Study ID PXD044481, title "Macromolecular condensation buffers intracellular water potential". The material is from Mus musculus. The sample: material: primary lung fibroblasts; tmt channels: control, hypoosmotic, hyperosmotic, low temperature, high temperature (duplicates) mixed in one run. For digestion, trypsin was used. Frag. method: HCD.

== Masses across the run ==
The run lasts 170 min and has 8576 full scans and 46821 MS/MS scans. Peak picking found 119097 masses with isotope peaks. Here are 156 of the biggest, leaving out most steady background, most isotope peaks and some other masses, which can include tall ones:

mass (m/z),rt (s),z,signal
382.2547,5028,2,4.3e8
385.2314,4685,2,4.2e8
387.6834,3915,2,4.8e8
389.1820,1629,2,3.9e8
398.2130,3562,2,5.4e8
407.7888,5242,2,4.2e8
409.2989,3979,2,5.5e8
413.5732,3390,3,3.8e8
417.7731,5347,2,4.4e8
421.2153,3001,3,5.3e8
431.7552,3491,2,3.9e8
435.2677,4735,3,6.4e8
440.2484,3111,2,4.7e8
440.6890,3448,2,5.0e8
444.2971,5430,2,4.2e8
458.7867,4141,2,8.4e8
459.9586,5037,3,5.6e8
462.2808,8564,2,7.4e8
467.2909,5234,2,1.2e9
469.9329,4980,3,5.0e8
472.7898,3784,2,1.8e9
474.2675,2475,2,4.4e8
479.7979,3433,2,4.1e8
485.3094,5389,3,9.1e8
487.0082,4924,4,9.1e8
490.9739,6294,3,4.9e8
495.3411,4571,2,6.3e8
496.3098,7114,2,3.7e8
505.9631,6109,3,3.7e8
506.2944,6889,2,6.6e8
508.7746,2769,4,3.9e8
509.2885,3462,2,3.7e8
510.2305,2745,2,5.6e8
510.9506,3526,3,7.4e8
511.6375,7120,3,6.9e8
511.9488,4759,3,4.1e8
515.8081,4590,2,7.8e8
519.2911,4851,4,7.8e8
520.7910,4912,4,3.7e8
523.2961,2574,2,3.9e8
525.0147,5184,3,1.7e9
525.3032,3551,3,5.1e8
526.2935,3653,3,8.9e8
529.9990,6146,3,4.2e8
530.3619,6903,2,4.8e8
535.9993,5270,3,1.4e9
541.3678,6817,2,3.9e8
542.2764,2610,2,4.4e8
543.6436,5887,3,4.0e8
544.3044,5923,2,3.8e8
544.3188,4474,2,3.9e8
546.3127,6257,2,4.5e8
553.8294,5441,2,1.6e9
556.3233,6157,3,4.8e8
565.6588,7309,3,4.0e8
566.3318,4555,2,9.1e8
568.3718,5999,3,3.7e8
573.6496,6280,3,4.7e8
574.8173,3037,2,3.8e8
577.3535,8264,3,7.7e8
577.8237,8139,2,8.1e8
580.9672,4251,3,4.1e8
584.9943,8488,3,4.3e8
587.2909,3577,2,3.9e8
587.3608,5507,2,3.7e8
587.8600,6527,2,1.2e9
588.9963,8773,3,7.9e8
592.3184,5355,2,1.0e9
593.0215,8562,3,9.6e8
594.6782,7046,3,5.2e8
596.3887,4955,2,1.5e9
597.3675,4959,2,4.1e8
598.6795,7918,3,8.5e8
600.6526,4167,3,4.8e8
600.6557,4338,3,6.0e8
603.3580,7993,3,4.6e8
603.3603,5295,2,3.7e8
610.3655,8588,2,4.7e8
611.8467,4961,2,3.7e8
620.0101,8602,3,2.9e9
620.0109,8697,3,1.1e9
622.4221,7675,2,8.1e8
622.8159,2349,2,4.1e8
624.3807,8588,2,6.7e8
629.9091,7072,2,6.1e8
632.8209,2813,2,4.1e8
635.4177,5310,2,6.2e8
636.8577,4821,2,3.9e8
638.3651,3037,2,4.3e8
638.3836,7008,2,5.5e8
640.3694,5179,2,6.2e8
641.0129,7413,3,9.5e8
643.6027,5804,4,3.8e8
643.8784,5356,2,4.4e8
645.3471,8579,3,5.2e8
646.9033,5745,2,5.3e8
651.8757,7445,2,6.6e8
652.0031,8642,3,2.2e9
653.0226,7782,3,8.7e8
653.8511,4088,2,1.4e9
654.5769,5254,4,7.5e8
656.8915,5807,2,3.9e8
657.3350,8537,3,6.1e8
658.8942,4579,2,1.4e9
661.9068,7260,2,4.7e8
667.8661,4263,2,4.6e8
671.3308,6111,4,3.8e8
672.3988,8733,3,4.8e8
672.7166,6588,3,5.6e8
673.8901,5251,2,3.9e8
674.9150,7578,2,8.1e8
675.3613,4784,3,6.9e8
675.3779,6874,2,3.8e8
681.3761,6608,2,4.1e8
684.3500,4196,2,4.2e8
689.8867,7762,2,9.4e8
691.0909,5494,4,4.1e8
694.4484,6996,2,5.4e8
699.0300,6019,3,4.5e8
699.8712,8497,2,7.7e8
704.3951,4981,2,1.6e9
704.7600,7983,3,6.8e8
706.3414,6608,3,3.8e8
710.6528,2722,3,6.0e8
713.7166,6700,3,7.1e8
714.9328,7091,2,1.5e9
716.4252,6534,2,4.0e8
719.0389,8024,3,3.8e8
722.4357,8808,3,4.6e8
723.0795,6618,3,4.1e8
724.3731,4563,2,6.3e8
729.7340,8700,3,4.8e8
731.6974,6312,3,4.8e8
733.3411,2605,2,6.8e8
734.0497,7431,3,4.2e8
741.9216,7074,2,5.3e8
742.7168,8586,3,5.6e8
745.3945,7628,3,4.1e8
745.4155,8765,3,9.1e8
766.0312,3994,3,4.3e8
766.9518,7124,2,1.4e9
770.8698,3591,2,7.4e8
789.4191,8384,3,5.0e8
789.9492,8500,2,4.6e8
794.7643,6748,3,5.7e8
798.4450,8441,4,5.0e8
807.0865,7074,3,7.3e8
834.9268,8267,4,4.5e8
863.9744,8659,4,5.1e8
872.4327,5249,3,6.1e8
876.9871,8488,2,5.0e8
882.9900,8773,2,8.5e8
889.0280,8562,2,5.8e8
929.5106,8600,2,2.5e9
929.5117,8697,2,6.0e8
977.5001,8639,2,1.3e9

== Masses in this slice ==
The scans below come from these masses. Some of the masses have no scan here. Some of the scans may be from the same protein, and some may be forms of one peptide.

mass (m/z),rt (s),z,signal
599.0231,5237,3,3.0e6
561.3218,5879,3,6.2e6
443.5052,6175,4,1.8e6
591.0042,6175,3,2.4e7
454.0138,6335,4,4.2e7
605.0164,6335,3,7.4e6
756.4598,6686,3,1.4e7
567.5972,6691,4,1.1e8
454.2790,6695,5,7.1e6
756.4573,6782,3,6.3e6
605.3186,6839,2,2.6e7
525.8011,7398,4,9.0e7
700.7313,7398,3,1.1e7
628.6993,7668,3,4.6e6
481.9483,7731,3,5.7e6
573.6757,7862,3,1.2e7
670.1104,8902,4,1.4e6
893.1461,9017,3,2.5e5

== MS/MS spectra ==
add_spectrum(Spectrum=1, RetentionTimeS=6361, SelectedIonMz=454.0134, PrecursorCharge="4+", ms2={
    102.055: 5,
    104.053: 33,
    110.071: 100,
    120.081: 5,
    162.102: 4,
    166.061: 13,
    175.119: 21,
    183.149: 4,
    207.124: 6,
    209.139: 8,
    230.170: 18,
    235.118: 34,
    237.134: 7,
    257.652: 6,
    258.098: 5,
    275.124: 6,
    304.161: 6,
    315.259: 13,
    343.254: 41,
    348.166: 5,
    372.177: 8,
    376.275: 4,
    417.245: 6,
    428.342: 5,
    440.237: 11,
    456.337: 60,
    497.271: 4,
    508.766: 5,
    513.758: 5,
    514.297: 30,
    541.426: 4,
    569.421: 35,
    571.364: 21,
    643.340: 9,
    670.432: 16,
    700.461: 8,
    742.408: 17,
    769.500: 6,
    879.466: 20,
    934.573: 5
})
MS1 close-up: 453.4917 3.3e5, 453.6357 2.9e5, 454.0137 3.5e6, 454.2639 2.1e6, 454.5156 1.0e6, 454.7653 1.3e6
Fragment annotation: 175.119 = y1, 304.161 = y2, 417.245 = y3, 514.297 = y4, 257.652 = y4(2+), 643.340 = y5, 742.408 = y6, 879.466 = y7, 440.237 = y7(2+), 508.766 = y8(2+), 343.254 = b1, 456.337 = b2, 569.421 = b3, 700.461 = b4, 934.573 = b6, 497.271 = y4-NH3, 315.259 = a1, 428.342 = a2, 541.426 = a3, 207.124 = int. PH-CO, 209.139 = int. HV-CO, 235.118 = int. PH, 237.134 = int. HV, 275.124 = int. HH, 372.177 = int. PHH, 102.055 = E immonium, 104.053 = M immonium, 110.071 = H immonium, 230.170 = tag ion
Peptide matches:
- (+229.16)-IILMPHHVEPLER	0.99

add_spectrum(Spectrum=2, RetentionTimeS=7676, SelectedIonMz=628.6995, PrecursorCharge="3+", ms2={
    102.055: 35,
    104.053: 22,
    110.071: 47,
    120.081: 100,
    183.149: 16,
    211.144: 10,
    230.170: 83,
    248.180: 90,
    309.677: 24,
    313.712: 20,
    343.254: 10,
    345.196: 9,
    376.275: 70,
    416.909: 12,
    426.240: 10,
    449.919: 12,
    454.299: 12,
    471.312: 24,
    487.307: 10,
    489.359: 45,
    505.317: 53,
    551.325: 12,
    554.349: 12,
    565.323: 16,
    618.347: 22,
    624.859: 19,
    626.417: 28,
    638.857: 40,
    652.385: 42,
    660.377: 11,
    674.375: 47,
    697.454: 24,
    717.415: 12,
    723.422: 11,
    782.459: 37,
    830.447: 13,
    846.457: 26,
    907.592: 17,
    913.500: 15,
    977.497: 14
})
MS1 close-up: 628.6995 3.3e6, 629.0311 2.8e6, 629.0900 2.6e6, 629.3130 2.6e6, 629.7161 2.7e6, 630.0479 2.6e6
Fragment annotation: 489.359 = y2, 626.417 = y3, 313.712 = y3(2+), 697.454 = y4, 907.592 = y6, 454.299 = y6(2+), 343.254 = b1, 471.312 = b2, 618.347 = b3, 717.415 = b4, 846.457 = b5, 977.497 = b6, 554.349 = b3-CH4SO, 782.459 = b5-CH4SO, 913.500 = b6-CH4SO, 102.055 = E immonium, 104.053 = M immonium, 110.071 = H immonium, 230.170 = tag ion
Peptide matches:
- (+229.16)-LQM(+15.99)VEMPLAHK(+229.16)L	0.99

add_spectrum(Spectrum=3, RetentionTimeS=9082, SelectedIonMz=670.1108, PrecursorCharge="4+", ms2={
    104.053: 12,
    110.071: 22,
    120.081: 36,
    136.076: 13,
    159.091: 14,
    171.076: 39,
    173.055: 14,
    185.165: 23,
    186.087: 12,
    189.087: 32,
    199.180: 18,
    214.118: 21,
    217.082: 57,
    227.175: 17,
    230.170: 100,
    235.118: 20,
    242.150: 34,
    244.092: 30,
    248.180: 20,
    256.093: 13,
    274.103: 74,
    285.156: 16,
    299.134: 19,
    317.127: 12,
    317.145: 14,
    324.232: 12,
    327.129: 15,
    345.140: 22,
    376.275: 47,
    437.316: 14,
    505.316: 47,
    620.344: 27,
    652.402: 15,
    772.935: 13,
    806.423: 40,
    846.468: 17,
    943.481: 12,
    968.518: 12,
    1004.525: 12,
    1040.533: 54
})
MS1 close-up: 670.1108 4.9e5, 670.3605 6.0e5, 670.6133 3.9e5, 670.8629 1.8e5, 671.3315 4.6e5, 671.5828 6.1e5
Fragment annotation: 376.275 = y1, 505.316 = y2, 620.344 = y3, 806.423 = y4, 943.481 = y5, 1040.533 = y6, 772.935 = y8(2+), 846.468 = y9(2+), 1004.525 = y12(2+), 217.082 = b2, 274.103 = b3, 345.140 = b4, 256.093 = b3-H2O, 327.129 = b4-H2O, 189.087 = a2, 317.145 = a4, 173.055 = int. DG, 186.087 = int. NA, 199.180 = int. LL-CO, 214.118 = int. VN, 227.175 = int. LL, 235.118 = int. PH, 242.150 = int. GAL, 244.092 = int. DGA, 285.156 = int. VNA, 317.127 = int. NAM, 652.402 = int. FFK(+229.16), 104.053 = M immonium, 110.071 = H immonium, 120.081 = F immonium, 159.091 = W immonium, 230.170 = tag ion
Peptide matches:
- TDGALLVNAMFFK(+229.16)PHWDEK(+229.16)	0.99

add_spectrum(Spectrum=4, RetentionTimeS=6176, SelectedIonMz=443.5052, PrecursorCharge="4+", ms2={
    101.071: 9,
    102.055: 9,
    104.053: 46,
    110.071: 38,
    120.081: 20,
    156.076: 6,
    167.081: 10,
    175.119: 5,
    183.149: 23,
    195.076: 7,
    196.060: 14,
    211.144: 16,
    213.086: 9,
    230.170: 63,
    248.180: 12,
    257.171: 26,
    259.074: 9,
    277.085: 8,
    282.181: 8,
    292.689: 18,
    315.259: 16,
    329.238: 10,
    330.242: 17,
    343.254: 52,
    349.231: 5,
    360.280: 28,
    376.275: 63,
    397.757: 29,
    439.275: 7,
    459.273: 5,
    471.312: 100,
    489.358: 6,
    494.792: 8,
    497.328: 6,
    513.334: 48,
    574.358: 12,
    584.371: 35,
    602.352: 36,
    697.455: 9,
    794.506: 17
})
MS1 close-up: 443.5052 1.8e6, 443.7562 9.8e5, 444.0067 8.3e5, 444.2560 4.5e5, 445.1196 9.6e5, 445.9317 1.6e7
Against scan 2, this peptide measures about 113.08 Da lighter. The peaks in common include scan 2's b1 and b2. Shifted by that mass, divided by the ion's charge: scan 2's y2 to 376.275 (y1 here), y3 to 513.334 (y2 here), y3(2+) to 257.171 (y2(2+) here), y4 to 584.371 (y3 here), y6 to 794.506 (y5 here).
Fragment annotation: 376.275 = y1, 513.334 = y2, 257.171 = y2(2+), 584.371 = y3, 292.689 = y3(2+), 697.455 = y4, 349.231 = y4(2+), 794.506 = y5, 397.757 = y5(2+), 343.254 = b1, 471.312 = b2, 602.352 = b3, 315.259 = a1, 574.358 = a3, 183.149 = int. PL-CO, 211.144 = int. PL, 259.074 = int. EM(+15.99)-H2O, 277.085 = int. EM(+15.99), 282.181 = int. PLA, 101.071 = Q immonium, 102.055 = E immonium, 104.053 = M immonium, 110.071 = H immonium, 230.170 = tag ion
Peptide matches:
- (+229.16)-LQMVEM(+15.99)PLAHK(+229.16)	0.98

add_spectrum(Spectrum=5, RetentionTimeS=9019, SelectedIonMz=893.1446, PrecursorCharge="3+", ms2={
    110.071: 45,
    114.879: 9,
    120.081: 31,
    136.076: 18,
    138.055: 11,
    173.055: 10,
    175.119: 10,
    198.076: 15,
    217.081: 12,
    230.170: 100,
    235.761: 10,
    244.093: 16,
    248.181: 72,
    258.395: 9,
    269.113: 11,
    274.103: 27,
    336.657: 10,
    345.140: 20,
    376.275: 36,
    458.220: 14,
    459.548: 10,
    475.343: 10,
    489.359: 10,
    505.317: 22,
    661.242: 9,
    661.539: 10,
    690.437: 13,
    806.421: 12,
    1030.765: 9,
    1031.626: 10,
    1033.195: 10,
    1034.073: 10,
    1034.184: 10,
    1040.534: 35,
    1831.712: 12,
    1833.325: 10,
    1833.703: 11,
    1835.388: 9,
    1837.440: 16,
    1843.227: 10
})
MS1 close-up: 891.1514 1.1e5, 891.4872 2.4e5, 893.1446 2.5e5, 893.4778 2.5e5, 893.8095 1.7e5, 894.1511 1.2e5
The same neutral mass as scan 3, at another charge. Recurring here: that scan's b2, b3, b4, y1, y2, y4 and y6.
Fragment annotation: 376.275 = y1, 505.317 = y2, 806.421 = y4, 1040.534 = y6, 217.081 = b2, 274.103 = b3, 345.140 = b4, 458.220 = b5, 244.093 = int. DGA, 110.071 = H immonium, 120.081 = F immonium, 230.170 = tag ion
Peptide matches:
- TDGALLVNAMFFK(+229.16)PHWDEK(+229.16)	0.90

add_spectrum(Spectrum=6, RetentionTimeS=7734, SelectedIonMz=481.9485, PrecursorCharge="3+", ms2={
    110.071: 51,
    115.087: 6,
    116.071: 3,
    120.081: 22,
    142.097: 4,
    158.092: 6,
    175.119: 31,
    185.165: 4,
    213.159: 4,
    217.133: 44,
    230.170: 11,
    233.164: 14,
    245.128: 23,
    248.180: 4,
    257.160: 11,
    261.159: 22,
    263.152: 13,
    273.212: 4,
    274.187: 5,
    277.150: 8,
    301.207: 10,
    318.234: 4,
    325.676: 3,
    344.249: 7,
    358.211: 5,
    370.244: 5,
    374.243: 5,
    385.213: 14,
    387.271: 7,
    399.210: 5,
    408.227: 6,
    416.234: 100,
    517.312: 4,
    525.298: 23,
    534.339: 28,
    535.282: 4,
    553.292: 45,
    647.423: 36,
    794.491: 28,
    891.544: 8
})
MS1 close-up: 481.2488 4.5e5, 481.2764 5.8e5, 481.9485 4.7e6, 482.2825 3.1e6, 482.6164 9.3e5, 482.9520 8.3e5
Fragment annotation: 175.119 = y1, 274.187 = y2, 387.271 = y3, 534.339 = y4, 647.423 = y5, 794.491 = y6, 891.544 = y7, 301.207 = b1, 416.234 = b2, 553.292 = b3, 277.150 = b3(2+), 325.676 = b4(2+), 399.210 = b5(2+), 158.092 = y1-NH3, 257.160 = y2-NH3, 370.244 = y3-NH3, 517.312 = y4-NH3, 535.282 = b3-H2O, 273.212 = a1, 525.298 = a3, 185.165 = int. LV-CO, 213.159 = int. LV, 217.133 = int. PF-CO, 233.164 = int. FI-CO, 245.128 = int. PF, 261.159 = int. FI, 358.211 = int. PFI, 374.243 = int. IFL, 408.227 = int. FIF, 110.071 = H immonium, 120.081 = F immonium, 230.170 = tag ion
Peptide matches:
- (+229.16)-ADHPFIFLVR	0.99

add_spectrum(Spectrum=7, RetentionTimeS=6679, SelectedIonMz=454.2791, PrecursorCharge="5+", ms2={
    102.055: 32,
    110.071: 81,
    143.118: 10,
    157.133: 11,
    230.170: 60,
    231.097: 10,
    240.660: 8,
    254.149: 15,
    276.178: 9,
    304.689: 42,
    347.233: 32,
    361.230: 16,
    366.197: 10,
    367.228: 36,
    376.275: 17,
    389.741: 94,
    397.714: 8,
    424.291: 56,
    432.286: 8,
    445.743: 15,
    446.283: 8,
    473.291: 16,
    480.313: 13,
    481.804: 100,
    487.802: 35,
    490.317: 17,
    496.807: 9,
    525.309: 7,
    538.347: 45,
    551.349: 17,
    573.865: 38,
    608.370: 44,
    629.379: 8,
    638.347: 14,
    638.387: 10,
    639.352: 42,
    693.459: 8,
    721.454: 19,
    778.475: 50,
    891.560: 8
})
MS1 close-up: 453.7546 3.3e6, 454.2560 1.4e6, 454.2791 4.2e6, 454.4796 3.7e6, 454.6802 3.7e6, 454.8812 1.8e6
Fragment annotation: 376.275 = y1, 490.317 = y2, 424.291 = y3(2+), 481.804 = y4(2+), 538.347 = y5(2+), 573.865 = y6(2+), 638.387 = y7(2+), 367.228 = b1, 480.313 = b2, 240.660 = b2(2+), 551.349 = b3, 276.178 = b3(2+), 608.370 = b4, 304.689 = b4(2+), 721.454 = b5, 361.230 = b5(2+), 778.475 = b6, 389.741 = b6(2+), 891.560 = b7, 446.283 = b7(2+), 496.807 = b8(2+), 473.291 = y2-NH3, 629.379 = y7-H2O(2+), 487.802 = b8-H2O(2+), 693.459 = a5, 231.097 = int. TE, 102.055 = E immonium, 110.071 = H immonium, 230.170 = tag ion
Peptide matches:
- (+229.16)-HLAGLGLTEAIDK(+229.16)NK(+229.16)	0.99

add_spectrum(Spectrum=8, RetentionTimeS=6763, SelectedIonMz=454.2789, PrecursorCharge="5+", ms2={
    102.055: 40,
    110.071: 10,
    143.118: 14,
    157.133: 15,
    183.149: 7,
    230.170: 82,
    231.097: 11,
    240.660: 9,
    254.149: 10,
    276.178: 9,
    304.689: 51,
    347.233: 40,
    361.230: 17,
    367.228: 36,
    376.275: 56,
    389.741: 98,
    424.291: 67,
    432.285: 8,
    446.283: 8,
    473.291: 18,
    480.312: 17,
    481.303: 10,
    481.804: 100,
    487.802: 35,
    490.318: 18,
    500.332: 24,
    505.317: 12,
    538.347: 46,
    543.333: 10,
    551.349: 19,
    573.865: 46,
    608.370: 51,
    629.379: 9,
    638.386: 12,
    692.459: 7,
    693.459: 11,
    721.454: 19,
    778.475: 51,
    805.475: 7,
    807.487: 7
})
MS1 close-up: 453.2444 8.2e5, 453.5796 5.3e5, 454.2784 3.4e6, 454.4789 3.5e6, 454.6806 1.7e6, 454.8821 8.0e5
Same precursor as scan 7. The peaks in common include that scan's b7(2+), y1, y2, y3(2+), y4(2+), y5(2+), y6(2+) and y7(2+).
Fragment annotation: 376.275 = y1, 490.318 = y2, 424.291 = y3(2+), 481.804 = y4(2+), 538.347 = y5(2+), 573.865 = y6(2+), 638.386 = y7(2+), 367.228 = b1, 480.312 = b2, 240.660 = b2(2+), 551.349 = b3, 276.178 = b3(2+), 608.370 = b4, 304.689 = b4(2+), 721.454 = b5, 361.230 = b5(2+), 778.475 = b6, 389.741 = b6(2+), 446.283 = b7(2+), 473.291 = y2-NH3, 629.379 = y7-H2O(2+), 487.802 = b8-H2O(2+), 693.459 = a5, 231.097 = int. TE, 102.055 = E immonium, 110.071 = H immonium, 230.170 = tag ion
Peptide matches:
- (+229.16)-HLAGLGLTEAIDK(+229.16)NK(+229.16)	0.99

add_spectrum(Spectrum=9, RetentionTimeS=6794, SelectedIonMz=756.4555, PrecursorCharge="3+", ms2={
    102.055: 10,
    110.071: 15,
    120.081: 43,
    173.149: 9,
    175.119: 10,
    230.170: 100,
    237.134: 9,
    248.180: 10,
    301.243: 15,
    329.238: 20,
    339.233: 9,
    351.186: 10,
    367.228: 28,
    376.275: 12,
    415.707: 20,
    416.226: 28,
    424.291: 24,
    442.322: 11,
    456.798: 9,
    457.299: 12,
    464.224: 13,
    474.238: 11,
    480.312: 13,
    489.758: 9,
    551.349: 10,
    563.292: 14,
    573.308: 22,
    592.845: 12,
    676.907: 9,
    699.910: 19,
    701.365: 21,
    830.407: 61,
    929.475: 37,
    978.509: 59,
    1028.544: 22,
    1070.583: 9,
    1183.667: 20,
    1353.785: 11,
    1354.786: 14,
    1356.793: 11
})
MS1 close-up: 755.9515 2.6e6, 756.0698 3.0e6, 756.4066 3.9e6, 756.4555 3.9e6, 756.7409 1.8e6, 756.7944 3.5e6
The same neutral mass as scan 8, in a different charge state. The peaks in common include scan 8's b1, b2, b3, y1 and y3(2+).
Fragment annotation: 376.275 = y1, 424.291 = y3(2+), 367.228 = b1, 480.312 = b2, 551.349 = b3, 339.233 = a1, 102.055 = E immonium, 110.071 = H immonium, 230.170 = tag ion
Peptide matches:
- (+229.16)-HLAGLGLTEAIDK(+229.16)NK(+229.16)	0.90

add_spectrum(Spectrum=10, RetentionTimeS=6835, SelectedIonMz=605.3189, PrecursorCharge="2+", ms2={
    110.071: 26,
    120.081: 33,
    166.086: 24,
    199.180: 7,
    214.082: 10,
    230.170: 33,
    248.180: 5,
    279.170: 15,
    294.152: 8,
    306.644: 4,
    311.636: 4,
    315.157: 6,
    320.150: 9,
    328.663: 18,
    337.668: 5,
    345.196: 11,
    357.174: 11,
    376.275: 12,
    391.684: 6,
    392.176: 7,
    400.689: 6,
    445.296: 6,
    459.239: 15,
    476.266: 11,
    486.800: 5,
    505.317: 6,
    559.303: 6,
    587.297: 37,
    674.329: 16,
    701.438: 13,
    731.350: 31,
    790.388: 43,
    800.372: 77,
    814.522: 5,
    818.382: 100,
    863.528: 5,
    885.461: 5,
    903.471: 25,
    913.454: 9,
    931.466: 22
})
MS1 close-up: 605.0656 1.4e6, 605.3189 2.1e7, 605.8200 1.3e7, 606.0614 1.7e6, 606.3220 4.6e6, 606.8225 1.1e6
Fragment annotation: 166.086 = y1, 279.170 = y2, 345.196 = b1, 459.239 = b2, 587.297 = b3, 674.329 = b4, 731.350 = b5, 818.382 = b6, 931.466 = b7, 800.372 = b6-H2O, 913.454 = b7-H2O, 559.303 = a3, 790.388 = a6, 903.471 = a7, 120.081 = F immonium, 230.170 = tag ion
Peptide matches:
- (+229.16)-DNQSGSLLF	0.99

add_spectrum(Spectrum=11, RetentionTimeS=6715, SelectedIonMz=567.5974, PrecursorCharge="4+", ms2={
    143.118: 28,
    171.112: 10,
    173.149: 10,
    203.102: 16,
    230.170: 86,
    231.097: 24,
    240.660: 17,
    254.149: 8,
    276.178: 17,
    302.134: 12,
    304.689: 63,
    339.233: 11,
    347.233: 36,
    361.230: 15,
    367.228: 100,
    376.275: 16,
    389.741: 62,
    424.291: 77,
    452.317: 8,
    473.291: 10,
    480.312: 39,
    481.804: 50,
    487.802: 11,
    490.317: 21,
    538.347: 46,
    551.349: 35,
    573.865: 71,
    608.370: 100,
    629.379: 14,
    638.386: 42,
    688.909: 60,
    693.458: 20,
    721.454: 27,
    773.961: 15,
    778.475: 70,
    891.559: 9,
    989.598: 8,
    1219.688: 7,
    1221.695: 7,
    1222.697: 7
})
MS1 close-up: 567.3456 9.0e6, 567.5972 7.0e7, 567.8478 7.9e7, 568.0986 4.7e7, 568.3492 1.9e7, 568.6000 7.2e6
The same neutral mass as scan 7, in a different charge state. Shared peaks include scan 7's b7, y1, y2, y3(2+), y4(2+), y5(2+), y6(2+) and y7(2+).
Fragment annotation: 376.275 = y1, 490.317 = y2, 424.291 = y3(2+), 481.804 = y4(2+), 538.347 = y5(2+), 573.865 = y6(2+), 638.386 = y7(2+), 688.909 = y8(2+), 773.961 = y10(2+), 367.228 = b1, 480.312 = b2, 240.660 = b2(2+), 551.349 = b3, 276.178 = b3(2+), 608.370 = b4, 304.689 = b4(2+), 721.454 = b5, 361.230 = b5(2+), 778.475 = b6, 389.741 = b6(2+), 891.559 = b7, 473.291 = y2-NH3, 629.379 = y7-H2O(2+), 487.802 = b8-H2O(2+), 339.233 = a1, 452.317 = a2, 693.458 = a5, 143.118 = int. GL-CO, 171.112 = int. GL, 203.102 = int. TE-CO, 231.097 = int. TE, 302.134 = int. TEA, 230.170 = tag ion
Peptide matches:
- (+229.16)-HLAGLGLTEAIDK(+229.16)NK(+229.16)	0.99

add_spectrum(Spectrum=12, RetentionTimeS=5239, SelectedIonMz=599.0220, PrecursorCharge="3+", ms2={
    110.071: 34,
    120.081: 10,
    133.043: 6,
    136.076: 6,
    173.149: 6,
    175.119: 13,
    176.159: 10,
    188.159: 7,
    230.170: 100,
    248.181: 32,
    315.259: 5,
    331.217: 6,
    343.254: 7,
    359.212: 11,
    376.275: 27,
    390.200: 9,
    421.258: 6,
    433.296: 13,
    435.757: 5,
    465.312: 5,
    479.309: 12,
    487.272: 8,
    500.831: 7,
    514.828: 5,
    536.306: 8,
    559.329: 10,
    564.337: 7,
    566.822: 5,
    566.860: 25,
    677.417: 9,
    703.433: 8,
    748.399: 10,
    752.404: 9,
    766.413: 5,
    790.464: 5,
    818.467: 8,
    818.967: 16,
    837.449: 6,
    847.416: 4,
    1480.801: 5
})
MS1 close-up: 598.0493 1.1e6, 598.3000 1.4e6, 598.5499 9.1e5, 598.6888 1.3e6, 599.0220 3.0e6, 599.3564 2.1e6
Fragment annotation: 376.275 = y1, 433.296 = y2, 564.337 = y3, 766.413 = y4, 837.449 = y5, 359.212 = b1, 487.272 = b2, 479.309 = b4(2+), 514.828 = b5(2+), 748.399 = y4-H2O, 331.217 = a1, 230.170 = tag ion
Peptide matches:
- (+229.16)-EQLK(+229.16)AW(+15.99)MGK(+229.16) selected as M+1	0.85
- (+229.16)-EQLK(+229.16)AWM(+15.99)GK(+229.16) selected as M+1	0.10

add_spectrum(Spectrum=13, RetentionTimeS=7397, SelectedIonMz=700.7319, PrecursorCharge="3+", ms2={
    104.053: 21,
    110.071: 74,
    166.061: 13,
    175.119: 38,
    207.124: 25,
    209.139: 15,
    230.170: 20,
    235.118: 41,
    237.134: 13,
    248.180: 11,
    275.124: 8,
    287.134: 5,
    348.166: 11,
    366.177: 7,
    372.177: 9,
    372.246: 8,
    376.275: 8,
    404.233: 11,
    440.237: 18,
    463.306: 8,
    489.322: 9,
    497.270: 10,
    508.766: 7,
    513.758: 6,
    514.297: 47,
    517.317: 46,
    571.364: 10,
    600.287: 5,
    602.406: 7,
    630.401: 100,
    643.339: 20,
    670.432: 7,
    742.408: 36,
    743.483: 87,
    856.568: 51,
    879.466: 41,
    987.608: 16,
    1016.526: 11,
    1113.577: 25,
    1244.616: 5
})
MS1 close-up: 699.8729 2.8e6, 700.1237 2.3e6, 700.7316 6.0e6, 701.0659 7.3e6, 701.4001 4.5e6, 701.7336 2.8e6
Relative to scan 1, the neutral mass is about 287.15 Da heavier. Recurring here: that scan's y1, y4, y5, y6, y7, y7(2+) and y8(2+). Moved by the same mass: that scan's b1 to 630.401 (b4 here), b2 to 743.483 (b5 here), b3 to 856.568 (b6 here), b4 to 987.608 (b7 here).
Fragment annotation: 175.119 = y1, 514.297 = y4, 643.339 = y5, 742.408 = y6, 879.466 = y7, 440.237 = y7(2+), 1016.526 = y8, 508.766 = y8(2+), 1113.577 = y9, 1244.616 = y10, 404.233 = b2, 517.317 = b3, 630.401 = b4, 743.483 = b5, 856.568 = b6, 987.608 = b7, 287.134 = y2-NH3, 497.270 = y4-NH3, 489.322 = a3, 602.406 = a4, 207.124 = int. PH-CO, 209.139 = int. HV-CO, 235.118 = int. PH, 237.134 = int. HV, 275.124 = int. HH, 348.166 = int. HVE-H2O, 366.177 = int. HVE, 372.177 = int. PHH, 600.287 = int. PHHVE, 104.053 = M immonium, 110.071 = H immonium, 230.170 = tag ion
Peptide matches:
- (+229.16)-SSLIILMPHHVEPLER	0.99

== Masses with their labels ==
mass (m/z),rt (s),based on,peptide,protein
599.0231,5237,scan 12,(+229.16)-EQLK(+229.16)AW(+15.99)MGK(+229.16) selected as M+1 (site uncertain),Serpinh1
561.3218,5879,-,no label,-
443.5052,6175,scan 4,(+229.16)-LQMVEM(+15.99)PLAHK(+229.16),Serpinh1
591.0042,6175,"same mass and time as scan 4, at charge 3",(+229.16)-LQMVEM(+15.99)PLAHK(+229.16),Serpinh1
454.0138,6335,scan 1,(+229.16)-IILMPHHVEPLER,Serpinh1
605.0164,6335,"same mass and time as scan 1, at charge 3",(+229.16)-IILMPHHVEPLER,Serpinh1
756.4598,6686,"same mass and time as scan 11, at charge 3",(+229.16)-HLAGLGLTEAIDK(+229.16)NK(+229.16),Serpinh1
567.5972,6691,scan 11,(+229.16)-HLAGLGLTEAIDK(+229.16)NK(+229.16),Serpinh1
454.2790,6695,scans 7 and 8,(+229.16)-HLAGLGLTEAIDK(+229.16)NK(+229.16),Serpinh1
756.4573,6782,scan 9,(+229.16)-HLAGLGLTEAIDK(+229.16)NK(+229.16),Serpinh1
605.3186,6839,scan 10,(+229.16)-DNQSGSLLF,Serpinh1
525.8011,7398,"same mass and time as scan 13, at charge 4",(+229.16)-SSLIILMPHHVEPLER,Serpinh1
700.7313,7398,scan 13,(+229.16)-SSLIILMPHHVEPLER,Serpinh1
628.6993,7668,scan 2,(+229.16)-LQM(+15.99)VEMPLAHK(+229.16)L,Serpinh1
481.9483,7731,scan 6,(+229.16)-ADHPFIFLVR,Serpinh1
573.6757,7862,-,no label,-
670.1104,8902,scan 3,TDGALLVNAMFFK(+229.16)PHWDEK(+229.16),Serpinh1
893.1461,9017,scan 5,TDGALLVNAMFFK(+229.16)PHWDEK(+229.16),Serpinh1

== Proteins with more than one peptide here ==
- Scans 1, 2, 3, 4, 5, 6, 7, 8, 9, 10, 11, 12 and 13: 9 peptides of Serpin H1 (Serpinh1, P19324). These scans cover residues 194-212, 252-279, 287-295, 319-333 and 383-401 of its 417 residues.